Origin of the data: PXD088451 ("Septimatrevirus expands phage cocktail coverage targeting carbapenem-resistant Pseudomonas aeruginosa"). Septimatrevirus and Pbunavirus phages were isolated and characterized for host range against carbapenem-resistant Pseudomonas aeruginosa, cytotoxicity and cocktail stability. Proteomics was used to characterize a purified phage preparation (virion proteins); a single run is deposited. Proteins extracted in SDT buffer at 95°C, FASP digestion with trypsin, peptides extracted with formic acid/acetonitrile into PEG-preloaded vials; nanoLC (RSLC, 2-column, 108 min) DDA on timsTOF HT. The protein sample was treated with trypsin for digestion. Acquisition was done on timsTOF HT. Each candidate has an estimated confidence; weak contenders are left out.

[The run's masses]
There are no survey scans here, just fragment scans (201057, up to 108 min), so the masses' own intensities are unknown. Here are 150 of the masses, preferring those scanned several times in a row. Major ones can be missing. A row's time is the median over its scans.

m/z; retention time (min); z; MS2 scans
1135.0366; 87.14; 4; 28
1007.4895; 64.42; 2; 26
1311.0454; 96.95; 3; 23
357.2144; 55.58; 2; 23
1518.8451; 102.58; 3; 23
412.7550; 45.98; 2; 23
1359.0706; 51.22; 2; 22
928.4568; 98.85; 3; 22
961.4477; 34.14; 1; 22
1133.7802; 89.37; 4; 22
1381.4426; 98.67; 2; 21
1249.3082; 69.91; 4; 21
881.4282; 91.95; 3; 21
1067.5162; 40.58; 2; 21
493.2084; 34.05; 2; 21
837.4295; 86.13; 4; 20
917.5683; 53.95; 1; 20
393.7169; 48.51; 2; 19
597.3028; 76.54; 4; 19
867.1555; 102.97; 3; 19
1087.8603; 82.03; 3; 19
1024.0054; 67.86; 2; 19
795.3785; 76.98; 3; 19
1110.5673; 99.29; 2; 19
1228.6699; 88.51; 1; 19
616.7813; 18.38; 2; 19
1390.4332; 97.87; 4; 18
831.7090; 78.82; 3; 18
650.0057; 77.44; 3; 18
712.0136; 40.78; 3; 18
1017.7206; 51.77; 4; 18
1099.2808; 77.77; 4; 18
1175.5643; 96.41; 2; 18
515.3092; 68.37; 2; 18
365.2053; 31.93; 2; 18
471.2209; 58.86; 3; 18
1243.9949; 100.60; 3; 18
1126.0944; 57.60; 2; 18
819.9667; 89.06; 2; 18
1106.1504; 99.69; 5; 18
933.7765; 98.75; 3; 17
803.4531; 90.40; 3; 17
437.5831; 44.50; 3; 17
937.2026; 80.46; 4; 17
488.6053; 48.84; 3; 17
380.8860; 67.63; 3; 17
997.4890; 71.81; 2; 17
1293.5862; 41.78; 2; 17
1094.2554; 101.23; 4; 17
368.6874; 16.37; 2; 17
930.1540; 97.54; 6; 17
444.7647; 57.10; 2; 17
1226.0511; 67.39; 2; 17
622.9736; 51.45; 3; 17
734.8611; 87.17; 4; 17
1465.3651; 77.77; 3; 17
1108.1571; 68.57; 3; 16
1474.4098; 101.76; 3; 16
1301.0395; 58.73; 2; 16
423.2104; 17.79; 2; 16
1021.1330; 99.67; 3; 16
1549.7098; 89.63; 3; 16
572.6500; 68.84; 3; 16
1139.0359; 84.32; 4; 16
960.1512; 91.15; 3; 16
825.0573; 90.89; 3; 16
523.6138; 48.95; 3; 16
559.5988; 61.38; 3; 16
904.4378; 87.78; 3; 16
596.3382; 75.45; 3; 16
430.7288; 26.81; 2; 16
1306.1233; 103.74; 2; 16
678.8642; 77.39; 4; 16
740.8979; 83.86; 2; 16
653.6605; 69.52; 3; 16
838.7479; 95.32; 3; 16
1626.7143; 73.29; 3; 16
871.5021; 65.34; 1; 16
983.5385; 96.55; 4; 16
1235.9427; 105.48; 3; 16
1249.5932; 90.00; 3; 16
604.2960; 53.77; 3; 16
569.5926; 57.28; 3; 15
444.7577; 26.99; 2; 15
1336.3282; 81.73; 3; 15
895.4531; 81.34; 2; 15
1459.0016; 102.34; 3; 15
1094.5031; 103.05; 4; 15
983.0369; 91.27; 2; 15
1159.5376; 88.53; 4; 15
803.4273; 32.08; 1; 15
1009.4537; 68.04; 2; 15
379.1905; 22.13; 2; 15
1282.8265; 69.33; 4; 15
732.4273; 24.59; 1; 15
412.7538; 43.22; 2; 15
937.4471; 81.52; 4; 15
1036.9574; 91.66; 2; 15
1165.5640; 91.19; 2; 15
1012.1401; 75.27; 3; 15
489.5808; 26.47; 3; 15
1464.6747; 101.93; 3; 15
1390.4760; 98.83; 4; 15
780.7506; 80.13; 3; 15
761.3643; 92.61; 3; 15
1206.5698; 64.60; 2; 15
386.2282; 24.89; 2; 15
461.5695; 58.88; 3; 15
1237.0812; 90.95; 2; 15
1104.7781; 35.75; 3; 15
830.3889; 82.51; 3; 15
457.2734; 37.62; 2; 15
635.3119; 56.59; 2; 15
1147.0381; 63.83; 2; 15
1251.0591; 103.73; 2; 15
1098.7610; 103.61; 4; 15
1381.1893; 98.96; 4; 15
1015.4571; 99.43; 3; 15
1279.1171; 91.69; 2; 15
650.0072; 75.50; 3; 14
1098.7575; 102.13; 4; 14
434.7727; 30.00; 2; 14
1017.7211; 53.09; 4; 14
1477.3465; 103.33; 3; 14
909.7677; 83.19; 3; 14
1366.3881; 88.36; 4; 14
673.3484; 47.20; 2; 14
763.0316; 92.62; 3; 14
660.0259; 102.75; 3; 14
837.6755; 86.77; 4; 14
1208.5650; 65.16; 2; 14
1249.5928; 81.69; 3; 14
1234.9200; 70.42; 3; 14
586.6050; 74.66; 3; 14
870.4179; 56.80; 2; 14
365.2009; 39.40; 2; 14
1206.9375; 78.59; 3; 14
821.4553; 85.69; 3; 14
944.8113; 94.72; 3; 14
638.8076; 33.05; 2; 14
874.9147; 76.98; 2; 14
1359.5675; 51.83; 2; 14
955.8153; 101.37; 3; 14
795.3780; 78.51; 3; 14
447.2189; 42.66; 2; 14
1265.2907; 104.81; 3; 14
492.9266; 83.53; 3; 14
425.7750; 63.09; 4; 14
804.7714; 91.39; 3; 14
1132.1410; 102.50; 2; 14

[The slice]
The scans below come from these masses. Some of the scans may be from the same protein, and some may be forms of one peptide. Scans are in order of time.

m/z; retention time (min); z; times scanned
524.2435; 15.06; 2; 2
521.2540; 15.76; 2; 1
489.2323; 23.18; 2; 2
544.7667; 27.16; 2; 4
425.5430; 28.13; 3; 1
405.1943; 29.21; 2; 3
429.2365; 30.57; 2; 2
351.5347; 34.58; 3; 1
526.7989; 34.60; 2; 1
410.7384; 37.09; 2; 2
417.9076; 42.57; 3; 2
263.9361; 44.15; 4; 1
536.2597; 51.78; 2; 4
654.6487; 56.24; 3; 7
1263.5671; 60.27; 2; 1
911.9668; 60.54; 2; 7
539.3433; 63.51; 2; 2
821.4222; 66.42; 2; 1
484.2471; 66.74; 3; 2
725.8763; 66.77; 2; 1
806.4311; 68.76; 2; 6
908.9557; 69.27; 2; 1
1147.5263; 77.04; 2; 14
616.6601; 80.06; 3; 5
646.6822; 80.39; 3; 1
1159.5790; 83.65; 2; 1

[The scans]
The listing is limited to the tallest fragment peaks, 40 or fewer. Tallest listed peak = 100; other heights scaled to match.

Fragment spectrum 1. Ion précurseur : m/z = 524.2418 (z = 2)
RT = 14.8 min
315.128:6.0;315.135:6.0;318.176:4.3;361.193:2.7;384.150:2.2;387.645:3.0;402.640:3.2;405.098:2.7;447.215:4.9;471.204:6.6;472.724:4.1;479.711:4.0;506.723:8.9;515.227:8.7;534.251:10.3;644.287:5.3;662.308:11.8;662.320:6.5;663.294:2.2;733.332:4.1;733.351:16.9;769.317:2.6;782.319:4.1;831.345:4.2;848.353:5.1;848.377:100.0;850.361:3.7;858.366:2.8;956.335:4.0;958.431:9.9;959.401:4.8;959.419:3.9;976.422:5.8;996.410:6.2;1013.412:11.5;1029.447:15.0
Ion assignments:
318.176 → y3 +GNK
447.215 → y4 +E
534.251 → y5 +S
662.308 → y6 +Q
733.351 → y7 +A
848.377 → y8 +D
976.422 → y9 +Q
315.128 → b3 +AQD
644.287 → y6-H2O
831.345 → y8-NH3
958.431 → y9-H2O
959.401 → y9-NH3
479.711 → y9-H2O++
769.317 → b8-H2O
515.227 → precursor-H2O++
Leading candidate: AQDAQSEGNK (firm)

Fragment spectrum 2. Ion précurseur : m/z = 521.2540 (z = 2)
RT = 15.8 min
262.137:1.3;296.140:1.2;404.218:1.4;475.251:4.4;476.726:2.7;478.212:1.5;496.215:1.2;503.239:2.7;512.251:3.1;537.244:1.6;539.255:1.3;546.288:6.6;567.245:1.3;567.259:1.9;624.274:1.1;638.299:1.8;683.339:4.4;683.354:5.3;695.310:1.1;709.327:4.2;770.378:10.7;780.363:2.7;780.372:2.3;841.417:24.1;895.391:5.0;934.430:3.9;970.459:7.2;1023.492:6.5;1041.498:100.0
Ion assignments:
262.137 → y2 +DK
404.218 → y4 +AA
475.251 → y5 +A
546.288 → y6 +A
683.354 → y7 +H
770.378 → y8 +S
841.417 → y9 +A
970.459 → y10 +E
496.215 → b5
709.327 → b8 +AAA
780.363 → b9 +A
895.391 → b10 +D
476.726 → y10-H2O++
512.251 → precursor-H2O++
1041.498 → precursor
Leading candidate: AEASHAAAADK (firm)

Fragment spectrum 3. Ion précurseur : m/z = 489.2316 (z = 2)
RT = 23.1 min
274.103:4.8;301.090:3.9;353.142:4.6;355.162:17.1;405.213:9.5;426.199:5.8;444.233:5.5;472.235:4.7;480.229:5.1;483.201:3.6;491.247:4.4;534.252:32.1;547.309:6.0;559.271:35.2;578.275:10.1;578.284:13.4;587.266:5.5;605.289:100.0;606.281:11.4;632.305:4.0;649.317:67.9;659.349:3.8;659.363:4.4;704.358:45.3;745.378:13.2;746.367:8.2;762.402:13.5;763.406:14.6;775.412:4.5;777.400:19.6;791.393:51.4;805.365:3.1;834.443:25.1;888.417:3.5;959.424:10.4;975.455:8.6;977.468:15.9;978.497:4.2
Ion assignments:
405.213 → y3 +TER
534.252 → y4 +E
605.289 → y5 +A
704.358 → y6 +V
791.393 → y7 +S
274.103 → b3 +DAS
355.162 → b4-H2O
426.199 → b5-H2O
480.229 → precursor-H2O++
Leading candidate: DASVAETER (good)

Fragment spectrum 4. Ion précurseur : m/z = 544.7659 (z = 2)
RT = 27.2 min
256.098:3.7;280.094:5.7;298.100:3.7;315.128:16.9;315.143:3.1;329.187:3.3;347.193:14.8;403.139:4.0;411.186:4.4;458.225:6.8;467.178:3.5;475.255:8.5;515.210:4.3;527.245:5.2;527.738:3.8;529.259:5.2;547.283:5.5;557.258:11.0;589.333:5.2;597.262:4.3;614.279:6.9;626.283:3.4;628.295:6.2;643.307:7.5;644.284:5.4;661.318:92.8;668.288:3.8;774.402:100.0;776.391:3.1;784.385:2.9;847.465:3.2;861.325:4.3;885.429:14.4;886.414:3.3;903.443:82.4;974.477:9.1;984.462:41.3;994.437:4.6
Ion assignments:
347.193 → y3 +EAK
475.255 → y4 +Q
661.318 → y6 +DA
774.402 → y7 +L
903.443 → y8 +E
974.477 → y9 +A
315.128 → b3 +NAE
614.279 → b6 +LDA
329.187 → y3-H2O
458.225 → y4-NH3
529.259 → y5-NH3
643.307 → y6-H2O
644.284 → y6-NH3
885.429 → y8-H2O
886.414 → y8-NH3
298.100 → b3-NH3
411.186 → b4-NH3
597.262 → b6-NH3
Leading candidate: NAELDAQEAK (firm)

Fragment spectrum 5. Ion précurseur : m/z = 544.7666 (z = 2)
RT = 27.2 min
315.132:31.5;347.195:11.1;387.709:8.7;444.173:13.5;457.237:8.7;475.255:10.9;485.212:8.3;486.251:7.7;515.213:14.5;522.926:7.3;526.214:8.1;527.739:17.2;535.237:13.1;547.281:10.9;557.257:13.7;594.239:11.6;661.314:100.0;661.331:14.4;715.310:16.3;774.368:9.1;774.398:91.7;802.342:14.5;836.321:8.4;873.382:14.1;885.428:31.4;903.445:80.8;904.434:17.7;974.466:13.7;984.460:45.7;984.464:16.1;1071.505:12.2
The same precursor as scan 4 and at about the same time. Recurring here: scan 4's b3, y3, y4, y6, y7, y8 and y9.
Ion assignments:
347.195 → y3 +EAK
475.255 → y4 +Q
661.314 → y6 +DA
774.398 → y7 +L
387.709 → y7++
903.445 → y8 +E
974.466 → y9 +A
315.132 → b3 +NAE
457.237 → y4-H2O
885.428 → y8-H2O
526.214 → b5-NH3
444.173 → int DAQE
Leading candidate: NAELDAQEAK (firm)

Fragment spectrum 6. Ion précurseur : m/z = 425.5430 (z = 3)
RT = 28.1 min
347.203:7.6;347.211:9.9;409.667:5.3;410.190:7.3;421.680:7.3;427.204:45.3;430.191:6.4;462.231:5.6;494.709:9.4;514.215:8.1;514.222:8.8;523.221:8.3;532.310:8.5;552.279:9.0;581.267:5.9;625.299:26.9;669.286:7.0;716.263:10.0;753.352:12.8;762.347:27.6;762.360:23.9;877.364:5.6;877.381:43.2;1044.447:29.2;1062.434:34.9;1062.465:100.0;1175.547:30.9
Ion assignments:
347.203 → y3 +TAR
462.231 → y4 +D
625.299 → y5 +Y
762.347 → y6 +H
877.381 → y7 +D
1062.465 → y9 +GQ
1175.547 → y10 +I
430.191 → y7-H2O++
494.709 → y8-NH3++
1044.447 → y9-H2O
523.221 → y9-NH3++
Leading candidate: VIGQDHYDTAR (firm)

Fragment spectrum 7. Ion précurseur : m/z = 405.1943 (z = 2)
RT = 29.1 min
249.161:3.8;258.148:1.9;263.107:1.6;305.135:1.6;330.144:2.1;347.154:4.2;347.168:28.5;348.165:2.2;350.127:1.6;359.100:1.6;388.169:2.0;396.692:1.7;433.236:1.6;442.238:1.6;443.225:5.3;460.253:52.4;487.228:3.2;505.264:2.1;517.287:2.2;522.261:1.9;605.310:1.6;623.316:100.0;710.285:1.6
Ion assignments:
347.168 → y3 +DGR
460.253 → y4 +L
623.316 → y5 +Y
330.144 → y3-NH3
442.238 → y4-H2O
443.225 → y4-NH3
605.310 → y5-H2O
Leading candidate: GEYLDGR (good)

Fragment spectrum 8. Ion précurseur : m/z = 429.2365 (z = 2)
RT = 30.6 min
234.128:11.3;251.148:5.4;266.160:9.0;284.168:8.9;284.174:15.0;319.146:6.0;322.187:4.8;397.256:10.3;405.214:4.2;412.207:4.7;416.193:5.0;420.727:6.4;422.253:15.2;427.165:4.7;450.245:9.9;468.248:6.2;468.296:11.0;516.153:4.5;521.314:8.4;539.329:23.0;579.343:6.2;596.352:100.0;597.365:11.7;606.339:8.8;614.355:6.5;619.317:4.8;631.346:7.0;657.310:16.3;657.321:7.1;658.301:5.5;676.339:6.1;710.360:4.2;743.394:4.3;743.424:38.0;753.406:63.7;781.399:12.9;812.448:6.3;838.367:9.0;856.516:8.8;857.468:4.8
Ion assignments:
284.174 → y2 +HK
397.256 → y3 +I
468.296 → y4 +A
539.329 → y5 +A
596.352 → y6 +G
743.424 → y7 +F
319.146 → b3 +NFG
266.160 → y2-H2O
234.128 → a2
420.727 → precursor-NH3++
857.468 → precursor
322.187 → int AIH
Leading candidate: NFGAAIHK (firm)

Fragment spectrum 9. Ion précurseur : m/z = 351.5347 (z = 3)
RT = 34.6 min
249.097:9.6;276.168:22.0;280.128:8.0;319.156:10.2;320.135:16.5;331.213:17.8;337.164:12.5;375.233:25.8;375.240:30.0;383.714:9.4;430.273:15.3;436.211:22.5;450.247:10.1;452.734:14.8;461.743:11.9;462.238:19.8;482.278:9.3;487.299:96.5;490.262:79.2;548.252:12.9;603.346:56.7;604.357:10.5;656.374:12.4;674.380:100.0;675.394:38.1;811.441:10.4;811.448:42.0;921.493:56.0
Ion assignments:
276.168 → y2 +TR
375.233 → y3 +V
490.262 → y4 +D
603.346 → y5 +L
674.380 → y6 +A
811.441 → y7 +H
450.247 → b4
656.374 → y6-H2O
921.493 → y8-H2O
461.743 → y8-NH3++
337.164 → int QHA
Leading candidate: LQHALDVTR (firm)

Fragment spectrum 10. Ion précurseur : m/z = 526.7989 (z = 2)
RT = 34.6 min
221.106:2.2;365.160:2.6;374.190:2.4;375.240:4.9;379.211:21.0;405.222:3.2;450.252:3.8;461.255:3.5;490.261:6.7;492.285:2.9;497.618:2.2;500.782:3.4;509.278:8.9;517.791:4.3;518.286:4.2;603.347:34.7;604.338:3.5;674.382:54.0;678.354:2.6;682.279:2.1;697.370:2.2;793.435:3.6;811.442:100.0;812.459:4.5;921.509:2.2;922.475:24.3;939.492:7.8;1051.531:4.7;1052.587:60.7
Same neutral mass as scan 9, in a different charge state and at about the same time. Recurring here: that scan's b4, y3, y4, y5, y6 and y7.
Ion assignments:
375.240 → y3 +VTR
490.261 → y4 +D
603.347 → y5 +L
674.382 → y6 +A
811.442 → y7 +H
939.492 → y8 +Q
379.211 → b3 +LQH
450.252 → b4 +A
678.354 → b6 +LD
793.435 → y7-H2O
922.475 → y8-NH3
461.255 → y8-H2O++
517.791 → precursor-H2O++
518.286 → precursor-NH3++
1052.587 → precursor
Leading candidate: LQHALDVTR (firm)

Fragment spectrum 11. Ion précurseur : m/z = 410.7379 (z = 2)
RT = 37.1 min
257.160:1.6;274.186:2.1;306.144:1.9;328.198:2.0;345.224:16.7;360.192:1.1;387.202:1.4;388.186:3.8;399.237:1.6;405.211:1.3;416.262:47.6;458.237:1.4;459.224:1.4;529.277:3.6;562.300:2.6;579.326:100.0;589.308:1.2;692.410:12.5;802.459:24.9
Ion assignments:
274.186 → y2 +VR
345.224 → y3 +A
416.262 → y4 +A
579.326 → y5 +Y
692.410 → y6 +L
405.211 → b3 +QLY
257.160 → y2-NH3
328.198 → y3-NH3
399.237 → y4-NH3
562.300 → y5-NH3
387.202 → b3-H2O
388.186 → b3-NH3
458.237 → b4-H2O
459.224 → b4-NH3
529.277 → b5-H2O
306.144 → int YAA
Leading candidate: QLYAAVR (firm)

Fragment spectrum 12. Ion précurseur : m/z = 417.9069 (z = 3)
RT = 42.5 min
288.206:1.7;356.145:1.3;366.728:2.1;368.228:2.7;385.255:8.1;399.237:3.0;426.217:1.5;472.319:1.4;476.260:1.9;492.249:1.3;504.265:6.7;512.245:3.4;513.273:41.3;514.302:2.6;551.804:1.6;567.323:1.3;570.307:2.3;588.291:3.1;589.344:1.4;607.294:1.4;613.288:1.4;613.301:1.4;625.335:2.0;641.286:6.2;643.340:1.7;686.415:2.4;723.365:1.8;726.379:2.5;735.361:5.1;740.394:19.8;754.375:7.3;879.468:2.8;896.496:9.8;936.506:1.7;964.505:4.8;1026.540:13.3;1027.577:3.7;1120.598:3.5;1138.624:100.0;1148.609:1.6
Ion assignments:
288.206 → y2 +IR
385.255 → y3 +P
514.302 → y4 +E
643.340 → y5 +E
740.394 → y6 +P
896.496 → y7 +R
513.273 → y8++ +E
1138.624 → y9 +L
964.505 → b8
368.228 → y3-NH3
625.335 → y5-H2O
723.365 → y6-NH3
879.468 → y7-NH3
504.265 → y8-H2O++
1120.598 → y9-H2O
356.145 → int PEE
399.237 → int LER
512.245 → int ERPE
Leading candidate: LLERPEEPIR (firm)

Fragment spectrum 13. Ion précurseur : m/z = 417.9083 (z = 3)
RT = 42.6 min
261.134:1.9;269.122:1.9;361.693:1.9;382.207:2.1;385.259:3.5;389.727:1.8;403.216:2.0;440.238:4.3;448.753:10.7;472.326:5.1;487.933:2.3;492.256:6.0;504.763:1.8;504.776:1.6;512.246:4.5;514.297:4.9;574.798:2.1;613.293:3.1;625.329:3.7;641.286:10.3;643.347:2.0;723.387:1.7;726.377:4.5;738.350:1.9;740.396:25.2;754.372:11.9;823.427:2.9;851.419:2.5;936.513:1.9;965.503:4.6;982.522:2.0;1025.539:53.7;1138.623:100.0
Same precursor as scan 12 and at about the same time. Shared peaks include scan 12's y3, y4, y5, y6 and y9.
Ion assignments:
385.259 → y3 +PIR
514.297 → y4 +E
643.347 → y5 +E
740.396 → y6 +P
448.753 → y7++ +R
1025.539 → y8 +E
1138.623 → y9 +L
625.329 → y5-H2O
361.693 → y6-H2O++
440.238 → y7-NH3++
504.763 → y8-NH3++
512.246 → int ERPE
Leading candidate: LLERPEEPIR (firm)

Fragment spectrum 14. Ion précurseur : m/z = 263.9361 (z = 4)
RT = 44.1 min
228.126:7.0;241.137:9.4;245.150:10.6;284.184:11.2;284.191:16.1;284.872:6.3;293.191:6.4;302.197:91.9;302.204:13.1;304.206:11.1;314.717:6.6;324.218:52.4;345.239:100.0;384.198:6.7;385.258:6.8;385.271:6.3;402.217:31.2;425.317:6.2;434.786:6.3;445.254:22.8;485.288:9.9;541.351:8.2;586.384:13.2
Ion assignments: no ion series assigned
Leading candidate: unidentified

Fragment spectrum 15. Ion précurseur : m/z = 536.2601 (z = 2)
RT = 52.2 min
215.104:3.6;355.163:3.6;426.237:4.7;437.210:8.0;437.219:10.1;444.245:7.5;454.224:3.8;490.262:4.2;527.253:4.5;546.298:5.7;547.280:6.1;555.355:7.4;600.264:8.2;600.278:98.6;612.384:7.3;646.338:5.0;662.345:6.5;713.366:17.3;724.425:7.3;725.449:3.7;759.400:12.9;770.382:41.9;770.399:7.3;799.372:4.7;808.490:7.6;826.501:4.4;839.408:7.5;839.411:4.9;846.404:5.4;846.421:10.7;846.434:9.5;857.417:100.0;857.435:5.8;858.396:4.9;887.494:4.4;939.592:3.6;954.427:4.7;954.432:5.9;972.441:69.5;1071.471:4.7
Ion assignments:
437.219 → y3 +FDR
600.278 → y4 +Y
713.366 → y5 +L
770.382 → y6 +G
857.417 → y7 +S
972.441 → y8 +D
215.104 → b2 +VD
839.408 → y7-H2O
954.432 → y8-H2O
454.224 → b5-H2O
527.253 → precursor-H2O++
Leading candidate: VDSGLYFDR (firm)

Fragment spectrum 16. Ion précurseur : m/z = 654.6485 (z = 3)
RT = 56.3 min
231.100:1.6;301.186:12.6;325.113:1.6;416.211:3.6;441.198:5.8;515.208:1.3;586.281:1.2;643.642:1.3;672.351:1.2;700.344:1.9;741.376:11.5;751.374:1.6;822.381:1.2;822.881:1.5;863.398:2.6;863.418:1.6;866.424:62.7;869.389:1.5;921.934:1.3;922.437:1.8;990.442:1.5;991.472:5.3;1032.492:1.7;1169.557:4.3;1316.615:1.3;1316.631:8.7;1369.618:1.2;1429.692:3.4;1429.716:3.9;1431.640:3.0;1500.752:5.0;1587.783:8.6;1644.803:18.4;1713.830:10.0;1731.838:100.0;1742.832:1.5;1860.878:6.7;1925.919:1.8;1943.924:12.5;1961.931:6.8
Ion assignments:
301.186 → y3 +PGK
416.211 → y4 +D
741.376 → y7 +PEV
1032.492 → y9 +YQ
1169.557 → y10 +H
1316.631 → y11 +F
1429.716 → y12 +I
1500.752 → y13 +A
1587.783 → y14 +S
1644.803 → y15 +G
1731.838 → y16 +S
866.424 → y16++
1860.878 → y17 +E
231.100 → b2 +TE
1713.830 → y16-H2O
921.934 → y17-H2O++
922.437 → y17-NH3++
515.208 → b6-H2O
822.381 → b15-H2O++
1961.931 → precursor
441.198 → int PEVD
822.881 → b15-H2O++ isotope
Leading candidate: TESGSAIFHYQPEVDPGK (firm)

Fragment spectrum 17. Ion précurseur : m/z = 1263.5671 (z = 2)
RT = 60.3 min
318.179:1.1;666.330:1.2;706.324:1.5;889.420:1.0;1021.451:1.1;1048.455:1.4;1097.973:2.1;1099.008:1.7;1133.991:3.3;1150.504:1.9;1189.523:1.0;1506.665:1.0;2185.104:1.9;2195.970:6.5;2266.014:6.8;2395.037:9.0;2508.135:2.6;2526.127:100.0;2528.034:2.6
Ion assignments: no ion series assigned
Leading candidate: not identified

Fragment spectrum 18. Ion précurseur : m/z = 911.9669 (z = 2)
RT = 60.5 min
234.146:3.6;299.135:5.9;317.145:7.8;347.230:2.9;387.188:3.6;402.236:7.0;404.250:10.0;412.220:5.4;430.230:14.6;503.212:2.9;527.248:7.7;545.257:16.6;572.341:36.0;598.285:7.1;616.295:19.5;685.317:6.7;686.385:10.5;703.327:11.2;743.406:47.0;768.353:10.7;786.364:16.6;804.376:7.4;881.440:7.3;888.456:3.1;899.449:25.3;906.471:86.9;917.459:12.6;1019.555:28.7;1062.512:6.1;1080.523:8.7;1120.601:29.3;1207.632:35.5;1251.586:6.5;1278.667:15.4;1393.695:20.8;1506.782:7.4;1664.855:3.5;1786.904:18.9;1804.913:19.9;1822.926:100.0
Ion assignments:
234.146 → y2 +SK
347.230 → y3 +L
404.250 → y4 +G
572.341 → y6 +PA
686.385 → y7 +N
743.406 → y8 +G
906.471 → y9 +Y
1019.555 → y10 +I
1120.601 → y11 +T
1207.632 → y12 +S
1278.667 → y13 +A
1393.695 → y14 +D
1506.782 → y15 +L
1664.855 → y17 +SA
317.145 → b4
430.230 → b5 +L
545.257 → b6 +D
616.295 → b7 +A
703.327 → b8 +S
804.376 → b9 +T
917.459 → b10 +I
1080.523 → b11 +Y
1251.586 → b13 +GN
888.456 → y9-H2O
299.135 → b4-H2O
412.220 → b5-H2O
527.248 → b6-H2O
598.285 → b7-H2O
685.317 → b8-H2O
786.364 → b9-H2O
899.449 → b10-H2O
1062.512 → b11-H2O
402.236 → a5
1822.926 → precursor
387.188 → int SALD
Leading candidate: ASSALDASTIYGNPAGLSK (firm)

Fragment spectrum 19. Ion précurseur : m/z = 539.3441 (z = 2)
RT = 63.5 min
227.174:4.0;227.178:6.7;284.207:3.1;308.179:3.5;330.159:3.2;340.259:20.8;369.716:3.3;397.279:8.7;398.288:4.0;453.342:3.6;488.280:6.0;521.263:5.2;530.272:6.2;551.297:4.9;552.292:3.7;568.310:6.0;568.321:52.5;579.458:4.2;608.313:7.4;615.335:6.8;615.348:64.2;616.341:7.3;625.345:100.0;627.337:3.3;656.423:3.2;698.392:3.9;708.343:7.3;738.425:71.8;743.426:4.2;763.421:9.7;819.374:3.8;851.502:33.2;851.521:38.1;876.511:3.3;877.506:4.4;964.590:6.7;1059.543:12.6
Ion assignments:
568.321 → y5
625.345 → y6 +G
738.425 → y7 +L
369.716 → y7++
851.502 → y8 +I
964.590 → y9 +I
227.174 → b2 +LI
340.259 → b3 +I
453.342 → b4 +L
551.297 → y5-NH3
608.313 → y6-NH3
397.279 → int IILG
Leading candidate: LIILGPPQAR (firm)

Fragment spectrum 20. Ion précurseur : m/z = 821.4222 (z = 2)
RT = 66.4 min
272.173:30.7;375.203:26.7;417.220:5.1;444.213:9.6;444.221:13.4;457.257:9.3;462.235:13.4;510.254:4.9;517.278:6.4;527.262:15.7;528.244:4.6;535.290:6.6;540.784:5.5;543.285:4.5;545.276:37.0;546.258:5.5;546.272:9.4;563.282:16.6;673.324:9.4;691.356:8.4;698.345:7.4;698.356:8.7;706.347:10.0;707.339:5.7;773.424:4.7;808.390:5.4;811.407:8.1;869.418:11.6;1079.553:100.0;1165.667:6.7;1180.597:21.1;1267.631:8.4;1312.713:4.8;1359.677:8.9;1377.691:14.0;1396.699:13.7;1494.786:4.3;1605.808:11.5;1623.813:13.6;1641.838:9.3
Ion assignments:
272.173 → y2 +PR
444.221 → y4 +GD
543.285 → y5 +V
706.347 → y6 +Y
869.418 → y7 +Y
1079.553 → y9 +PL
1180.597 → y10 +T
1267.631 → y11 +S
698.345 → y12++ +Q
1494.786 → y13 +V
375.203 → b3 +FVQ
462.235 → b4 +S
563.282 → b5 +T
773.424 → b7 +PL
1377.691 → y12-H2O
545.276 → b5-H2O
546.258 → b5-NH3
535.290 → a5
1641.838 → precursor
Leading candidate: FVQSTPLYYVGDPR (firm)

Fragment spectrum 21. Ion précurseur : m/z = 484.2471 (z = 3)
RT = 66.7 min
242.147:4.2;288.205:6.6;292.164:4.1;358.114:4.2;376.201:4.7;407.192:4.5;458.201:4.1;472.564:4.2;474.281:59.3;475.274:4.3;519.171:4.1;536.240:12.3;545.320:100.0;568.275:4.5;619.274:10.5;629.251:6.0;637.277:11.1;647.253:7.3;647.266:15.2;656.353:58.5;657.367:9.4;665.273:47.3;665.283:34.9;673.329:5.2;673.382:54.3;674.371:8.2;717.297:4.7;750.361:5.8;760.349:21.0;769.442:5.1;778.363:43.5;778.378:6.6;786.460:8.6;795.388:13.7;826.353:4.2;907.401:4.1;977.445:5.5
Ion assignments:
288.205 → y2 +LR
474.281 → y3 +W
545.320 → y4 +A
673.382 → y5 +Q
786.460 → y6 +L
292.164 → b2 +KY
407.192 → b3 +D
536.240 → b4 +E
665.273 → b5 +E
778.363 → b6 +L
977.445 → b8 +QA
656.353 → y5-NH3
769.442 → y6-NH3
647.266 → b5-H2O
760.349 → b6-H2O
750.361 → a6
Leading candidate: KYDEELQAWLR (good)

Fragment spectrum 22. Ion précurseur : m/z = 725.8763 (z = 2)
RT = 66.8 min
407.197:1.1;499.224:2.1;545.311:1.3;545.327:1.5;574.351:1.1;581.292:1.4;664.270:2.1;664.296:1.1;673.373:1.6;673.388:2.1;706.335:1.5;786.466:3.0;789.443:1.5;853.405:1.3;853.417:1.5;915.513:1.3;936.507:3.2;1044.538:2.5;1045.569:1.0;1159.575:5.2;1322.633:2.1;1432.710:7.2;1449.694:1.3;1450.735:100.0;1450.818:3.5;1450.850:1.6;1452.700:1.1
The same neutral mass as scan 21, at another charge and at about the same time. Recurring here: that scan's b3, y4, y5 and y6.
Ion assignments:
545.327 → y4
673.373 → y5 +Q
786.466 → y6 +L
915.513 → y7 +E
1044.538 → y8 +E
1159.575 → y9 +D
1322.633 → y10 +Y
407.197 → b3 +KYD
1450.735 → precursor
Leading candidate: KYDEELQAWLR (good)

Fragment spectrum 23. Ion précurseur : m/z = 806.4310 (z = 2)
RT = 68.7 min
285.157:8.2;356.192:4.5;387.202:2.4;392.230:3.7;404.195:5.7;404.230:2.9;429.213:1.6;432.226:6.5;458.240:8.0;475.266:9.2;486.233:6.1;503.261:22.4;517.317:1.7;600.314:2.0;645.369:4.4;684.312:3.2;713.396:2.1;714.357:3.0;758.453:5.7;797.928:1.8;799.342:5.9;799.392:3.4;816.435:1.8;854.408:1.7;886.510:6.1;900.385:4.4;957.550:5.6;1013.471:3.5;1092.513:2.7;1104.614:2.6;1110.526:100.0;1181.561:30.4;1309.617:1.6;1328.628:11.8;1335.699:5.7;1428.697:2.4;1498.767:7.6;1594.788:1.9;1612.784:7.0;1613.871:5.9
Ion assignments:
517.317 → y4
645.369 → y5 +Q
758.453 → y6 +L
886.510 → y7 +Q
957.550 → y8 +A
1104.614 → y9 +F
1335.699 → y12 +GSS
1498.767 → y13 +Y
854.408 → b8
Leading candidate: IYGSSFAQLQQTIR (good)

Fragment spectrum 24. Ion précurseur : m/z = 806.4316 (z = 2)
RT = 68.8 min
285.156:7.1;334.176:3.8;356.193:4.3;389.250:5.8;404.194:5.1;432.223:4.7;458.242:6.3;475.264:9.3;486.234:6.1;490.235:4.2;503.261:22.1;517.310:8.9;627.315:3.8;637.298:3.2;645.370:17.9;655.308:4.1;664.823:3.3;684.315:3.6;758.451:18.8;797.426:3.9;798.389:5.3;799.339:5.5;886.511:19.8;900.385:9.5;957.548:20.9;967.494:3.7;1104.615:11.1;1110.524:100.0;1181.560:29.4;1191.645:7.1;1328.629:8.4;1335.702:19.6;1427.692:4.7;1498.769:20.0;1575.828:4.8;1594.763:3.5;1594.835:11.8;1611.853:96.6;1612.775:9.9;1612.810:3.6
The same precursor as scan 23 and at about the same time. Recurring here: that scan's y4, y5, y6, y7, y8, y9, y12 and y13.
Ion assignments:
389.250 → y3 +TIR
517.310 → y4 +Q
645.370 → y5 +Q
758.451 → y6 +L
886.511 → y7 +Q
957.548 → y8 +A
1104.615 → y9 +F
1191.645 → y10 +S
1335.702 → y12 +GS
1498.769 → y13 +Y
334.176 → b3 +IYG
655.308 → b6 +SSF
967.494 → b9 +AQL
490.235 → b5-H2O
637.298 → b6-H2O
627.315 → a6
797.426 → precursor-H2O++
1611.853 → precursor
Leading candidate: IYGSSFAQLQQTIR (firm)

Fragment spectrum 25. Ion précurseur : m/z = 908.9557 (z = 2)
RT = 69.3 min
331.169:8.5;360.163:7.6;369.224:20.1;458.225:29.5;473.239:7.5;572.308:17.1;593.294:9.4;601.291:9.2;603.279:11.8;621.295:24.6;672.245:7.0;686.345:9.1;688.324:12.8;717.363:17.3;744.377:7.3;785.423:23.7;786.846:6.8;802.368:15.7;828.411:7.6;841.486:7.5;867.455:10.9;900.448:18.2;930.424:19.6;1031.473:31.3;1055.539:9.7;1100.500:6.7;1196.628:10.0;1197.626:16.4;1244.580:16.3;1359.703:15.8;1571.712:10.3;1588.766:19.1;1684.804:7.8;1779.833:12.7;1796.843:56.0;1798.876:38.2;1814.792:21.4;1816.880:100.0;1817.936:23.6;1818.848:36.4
Ion assignments:
601.291 → y5
688.324 → y6 +S
802.368 → y7 +N
930.424 → y9 +GA
1031.473 → y10 +T
1244.580 → y12 +NV
360.163 → b3 +IDM
473.239 → b4 +L
572.308 → b5 +V
686.345 → b6 +N
785.423 → b7 +V
1684.804 → y16-H2O
Leading candidate: IDMLVNVTGANSPEEAR picked at isotope +1 (good)
Protein: Internal (Core) protein (A0A6M4B765, Pseudomonas phage Epa15)

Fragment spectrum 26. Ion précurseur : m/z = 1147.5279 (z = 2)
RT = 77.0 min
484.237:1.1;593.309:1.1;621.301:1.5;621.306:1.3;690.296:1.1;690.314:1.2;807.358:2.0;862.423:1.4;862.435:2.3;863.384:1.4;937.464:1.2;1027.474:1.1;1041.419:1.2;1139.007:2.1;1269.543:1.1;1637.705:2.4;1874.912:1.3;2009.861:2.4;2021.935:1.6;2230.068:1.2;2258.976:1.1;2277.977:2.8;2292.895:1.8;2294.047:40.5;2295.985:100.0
Ion assignments: no ion series assigned
Leading candidate: unknown

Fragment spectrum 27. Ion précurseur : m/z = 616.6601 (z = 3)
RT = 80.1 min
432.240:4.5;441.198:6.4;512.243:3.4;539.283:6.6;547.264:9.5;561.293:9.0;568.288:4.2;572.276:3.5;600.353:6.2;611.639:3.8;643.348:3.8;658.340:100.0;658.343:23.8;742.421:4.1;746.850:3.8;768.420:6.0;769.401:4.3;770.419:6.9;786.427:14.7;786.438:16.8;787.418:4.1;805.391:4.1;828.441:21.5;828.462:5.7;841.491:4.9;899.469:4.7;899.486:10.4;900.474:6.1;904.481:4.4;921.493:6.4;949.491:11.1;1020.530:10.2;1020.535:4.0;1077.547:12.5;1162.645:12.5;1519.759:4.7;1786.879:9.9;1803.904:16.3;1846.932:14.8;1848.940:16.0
Ion assignments:
432.240 → y4
561.293 → y5 +E
658.340 → y6 +P
828.441 → y8 +GL
899.486 → y9 +A
600.353 → b5
786.427 → b6 +W
949.491 → b7 +Y
1020.530 → b8 +A
1077.547 → b9 +G
539.283 → b9++
746.850 → y13-NH3++
768.420 → b6-H2O
769.401 → b6-NH3
921.493 → a7
441.198 → int PEVD
Leading candidate: KPLFNWYAGLPEVDAK (firm)

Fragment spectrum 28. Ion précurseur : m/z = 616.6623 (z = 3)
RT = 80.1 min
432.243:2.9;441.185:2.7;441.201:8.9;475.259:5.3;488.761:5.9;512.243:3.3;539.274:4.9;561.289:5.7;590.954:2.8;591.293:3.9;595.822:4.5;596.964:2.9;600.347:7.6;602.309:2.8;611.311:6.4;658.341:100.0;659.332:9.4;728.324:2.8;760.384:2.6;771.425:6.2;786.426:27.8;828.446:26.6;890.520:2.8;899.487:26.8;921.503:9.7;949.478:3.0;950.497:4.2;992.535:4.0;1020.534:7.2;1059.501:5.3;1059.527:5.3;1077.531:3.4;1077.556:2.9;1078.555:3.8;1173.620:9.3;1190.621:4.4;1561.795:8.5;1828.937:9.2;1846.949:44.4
Same precursor as scan 27 and at about the same time. Shared peaks include scan 27's b8, b9, b9++, y4, y5, y6, y8 and y9.
Ion assignments:
432.243 → y4
561.289 → y5 +E
658.341 → y6 +P
771.425 → y7 +L
828.446 → y8 +G
899.487 → y9 +A
600.347 → b5
786.426 → b6 +W
949.478 → b7 +Y
475.259 → b7++
1020.534 → b8 +A
1077.556 → b9 +G
539.274 → b9++
1190.621 → b10 +L
595.822 → b10++
1059.527 → b9-H2O
1173.620 → b10-NH3
921.503 → a7
992.535 → a8
441.201 → int PEVD
1078.555 → b9 isotope
Leading candidate: KPLFNWYAGLPEVDAK (firm)

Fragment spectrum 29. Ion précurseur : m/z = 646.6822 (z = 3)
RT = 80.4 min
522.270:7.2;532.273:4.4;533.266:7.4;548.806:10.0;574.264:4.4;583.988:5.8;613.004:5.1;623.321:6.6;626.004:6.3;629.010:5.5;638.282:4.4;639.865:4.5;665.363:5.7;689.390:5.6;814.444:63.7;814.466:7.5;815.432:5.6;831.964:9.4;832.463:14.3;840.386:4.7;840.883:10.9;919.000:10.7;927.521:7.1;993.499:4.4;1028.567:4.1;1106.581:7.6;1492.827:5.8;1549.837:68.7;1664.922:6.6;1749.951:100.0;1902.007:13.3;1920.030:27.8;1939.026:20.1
Ion assignments:
533.266 → y5
814.444 → y8 +PAL
927.521 → y9 +L
1028.567 → y10 +T
639.865 → y12++ +IH
689.390 → y13++ +V
1492.827 → y14 +D
1549.837 → y15 +G
831.964 → y16++ +L
1749.951 → y17 +S
583.988 → y17+++
919.000 → y18++ +S
613.004 → y18+++
993.499 → b10-H2O
1106.581 → b11-H2O
832.463 → y16++ isotope
Leading candidate: TSSLGDVIHTLPALTDAAR (firm)

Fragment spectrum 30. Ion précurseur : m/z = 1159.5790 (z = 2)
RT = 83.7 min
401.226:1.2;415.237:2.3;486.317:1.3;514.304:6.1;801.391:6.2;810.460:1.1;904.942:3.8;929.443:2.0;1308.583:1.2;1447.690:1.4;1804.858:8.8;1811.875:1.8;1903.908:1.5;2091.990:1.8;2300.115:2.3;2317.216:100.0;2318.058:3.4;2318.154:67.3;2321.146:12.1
Ion assignments:
801.391 → y6
929.443 → y7 +Q
1308.583 → y10 +ESY
1804.858 → y15
1903.908 → y16 +V
2091.990 → y18 +GM
415.237 → b4
514.304 → b5 +V
810.460 → b8 +PQA
2318.154 → precursor
Leading candidate: ILGMVPQATVESYQPIDDWR (good)

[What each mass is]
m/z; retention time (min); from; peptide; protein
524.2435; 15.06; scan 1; AQDAQSEGNK; -
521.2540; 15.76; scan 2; AEASHAAAADK; -
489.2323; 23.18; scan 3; DASVAETER; -
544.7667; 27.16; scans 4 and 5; NAELDAQEAK; -
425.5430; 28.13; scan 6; VIGQDHYDTAR; -
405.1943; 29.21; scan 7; GEYLDGR; -
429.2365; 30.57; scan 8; NFGAAIHK; -
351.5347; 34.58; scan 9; LQHALDVTR; -
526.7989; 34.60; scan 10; LQHALDVTR; -
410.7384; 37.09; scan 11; QLYAAVR; -
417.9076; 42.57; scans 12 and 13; LLERPEEPIR; -
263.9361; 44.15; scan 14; unknown; -
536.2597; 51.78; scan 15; VDSGLYFDR; -
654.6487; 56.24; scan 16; TESGSAIFHYQPEVDPGK; -
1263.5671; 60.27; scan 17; unknown; -
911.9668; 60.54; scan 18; ASSALDASTIYGNPAGLSK; -
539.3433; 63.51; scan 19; LIILGPPQAR; -
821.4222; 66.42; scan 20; FVQSTPLYYVGDPR; -
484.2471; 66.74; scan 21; KYDEELQAWLR; -
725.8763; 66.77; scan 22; KYDEELQAWLR; -
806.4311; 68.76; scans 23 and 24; IYGSSFAQLQQTIR; -
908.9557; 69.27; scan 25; IDMLVNVTGANSPEEAR picked at isotope +1; Internal (Core) protein (A0A6M4B765)
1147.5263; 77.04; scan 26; unknown; -
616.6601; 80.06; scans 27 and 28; KPLFNWYAGLPEVDAK; -
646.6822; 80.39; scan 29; TSSLGDVIHTLPALTDAAR; -
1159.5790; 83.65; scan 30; ILGMVPQATVESYQPIDDWR; -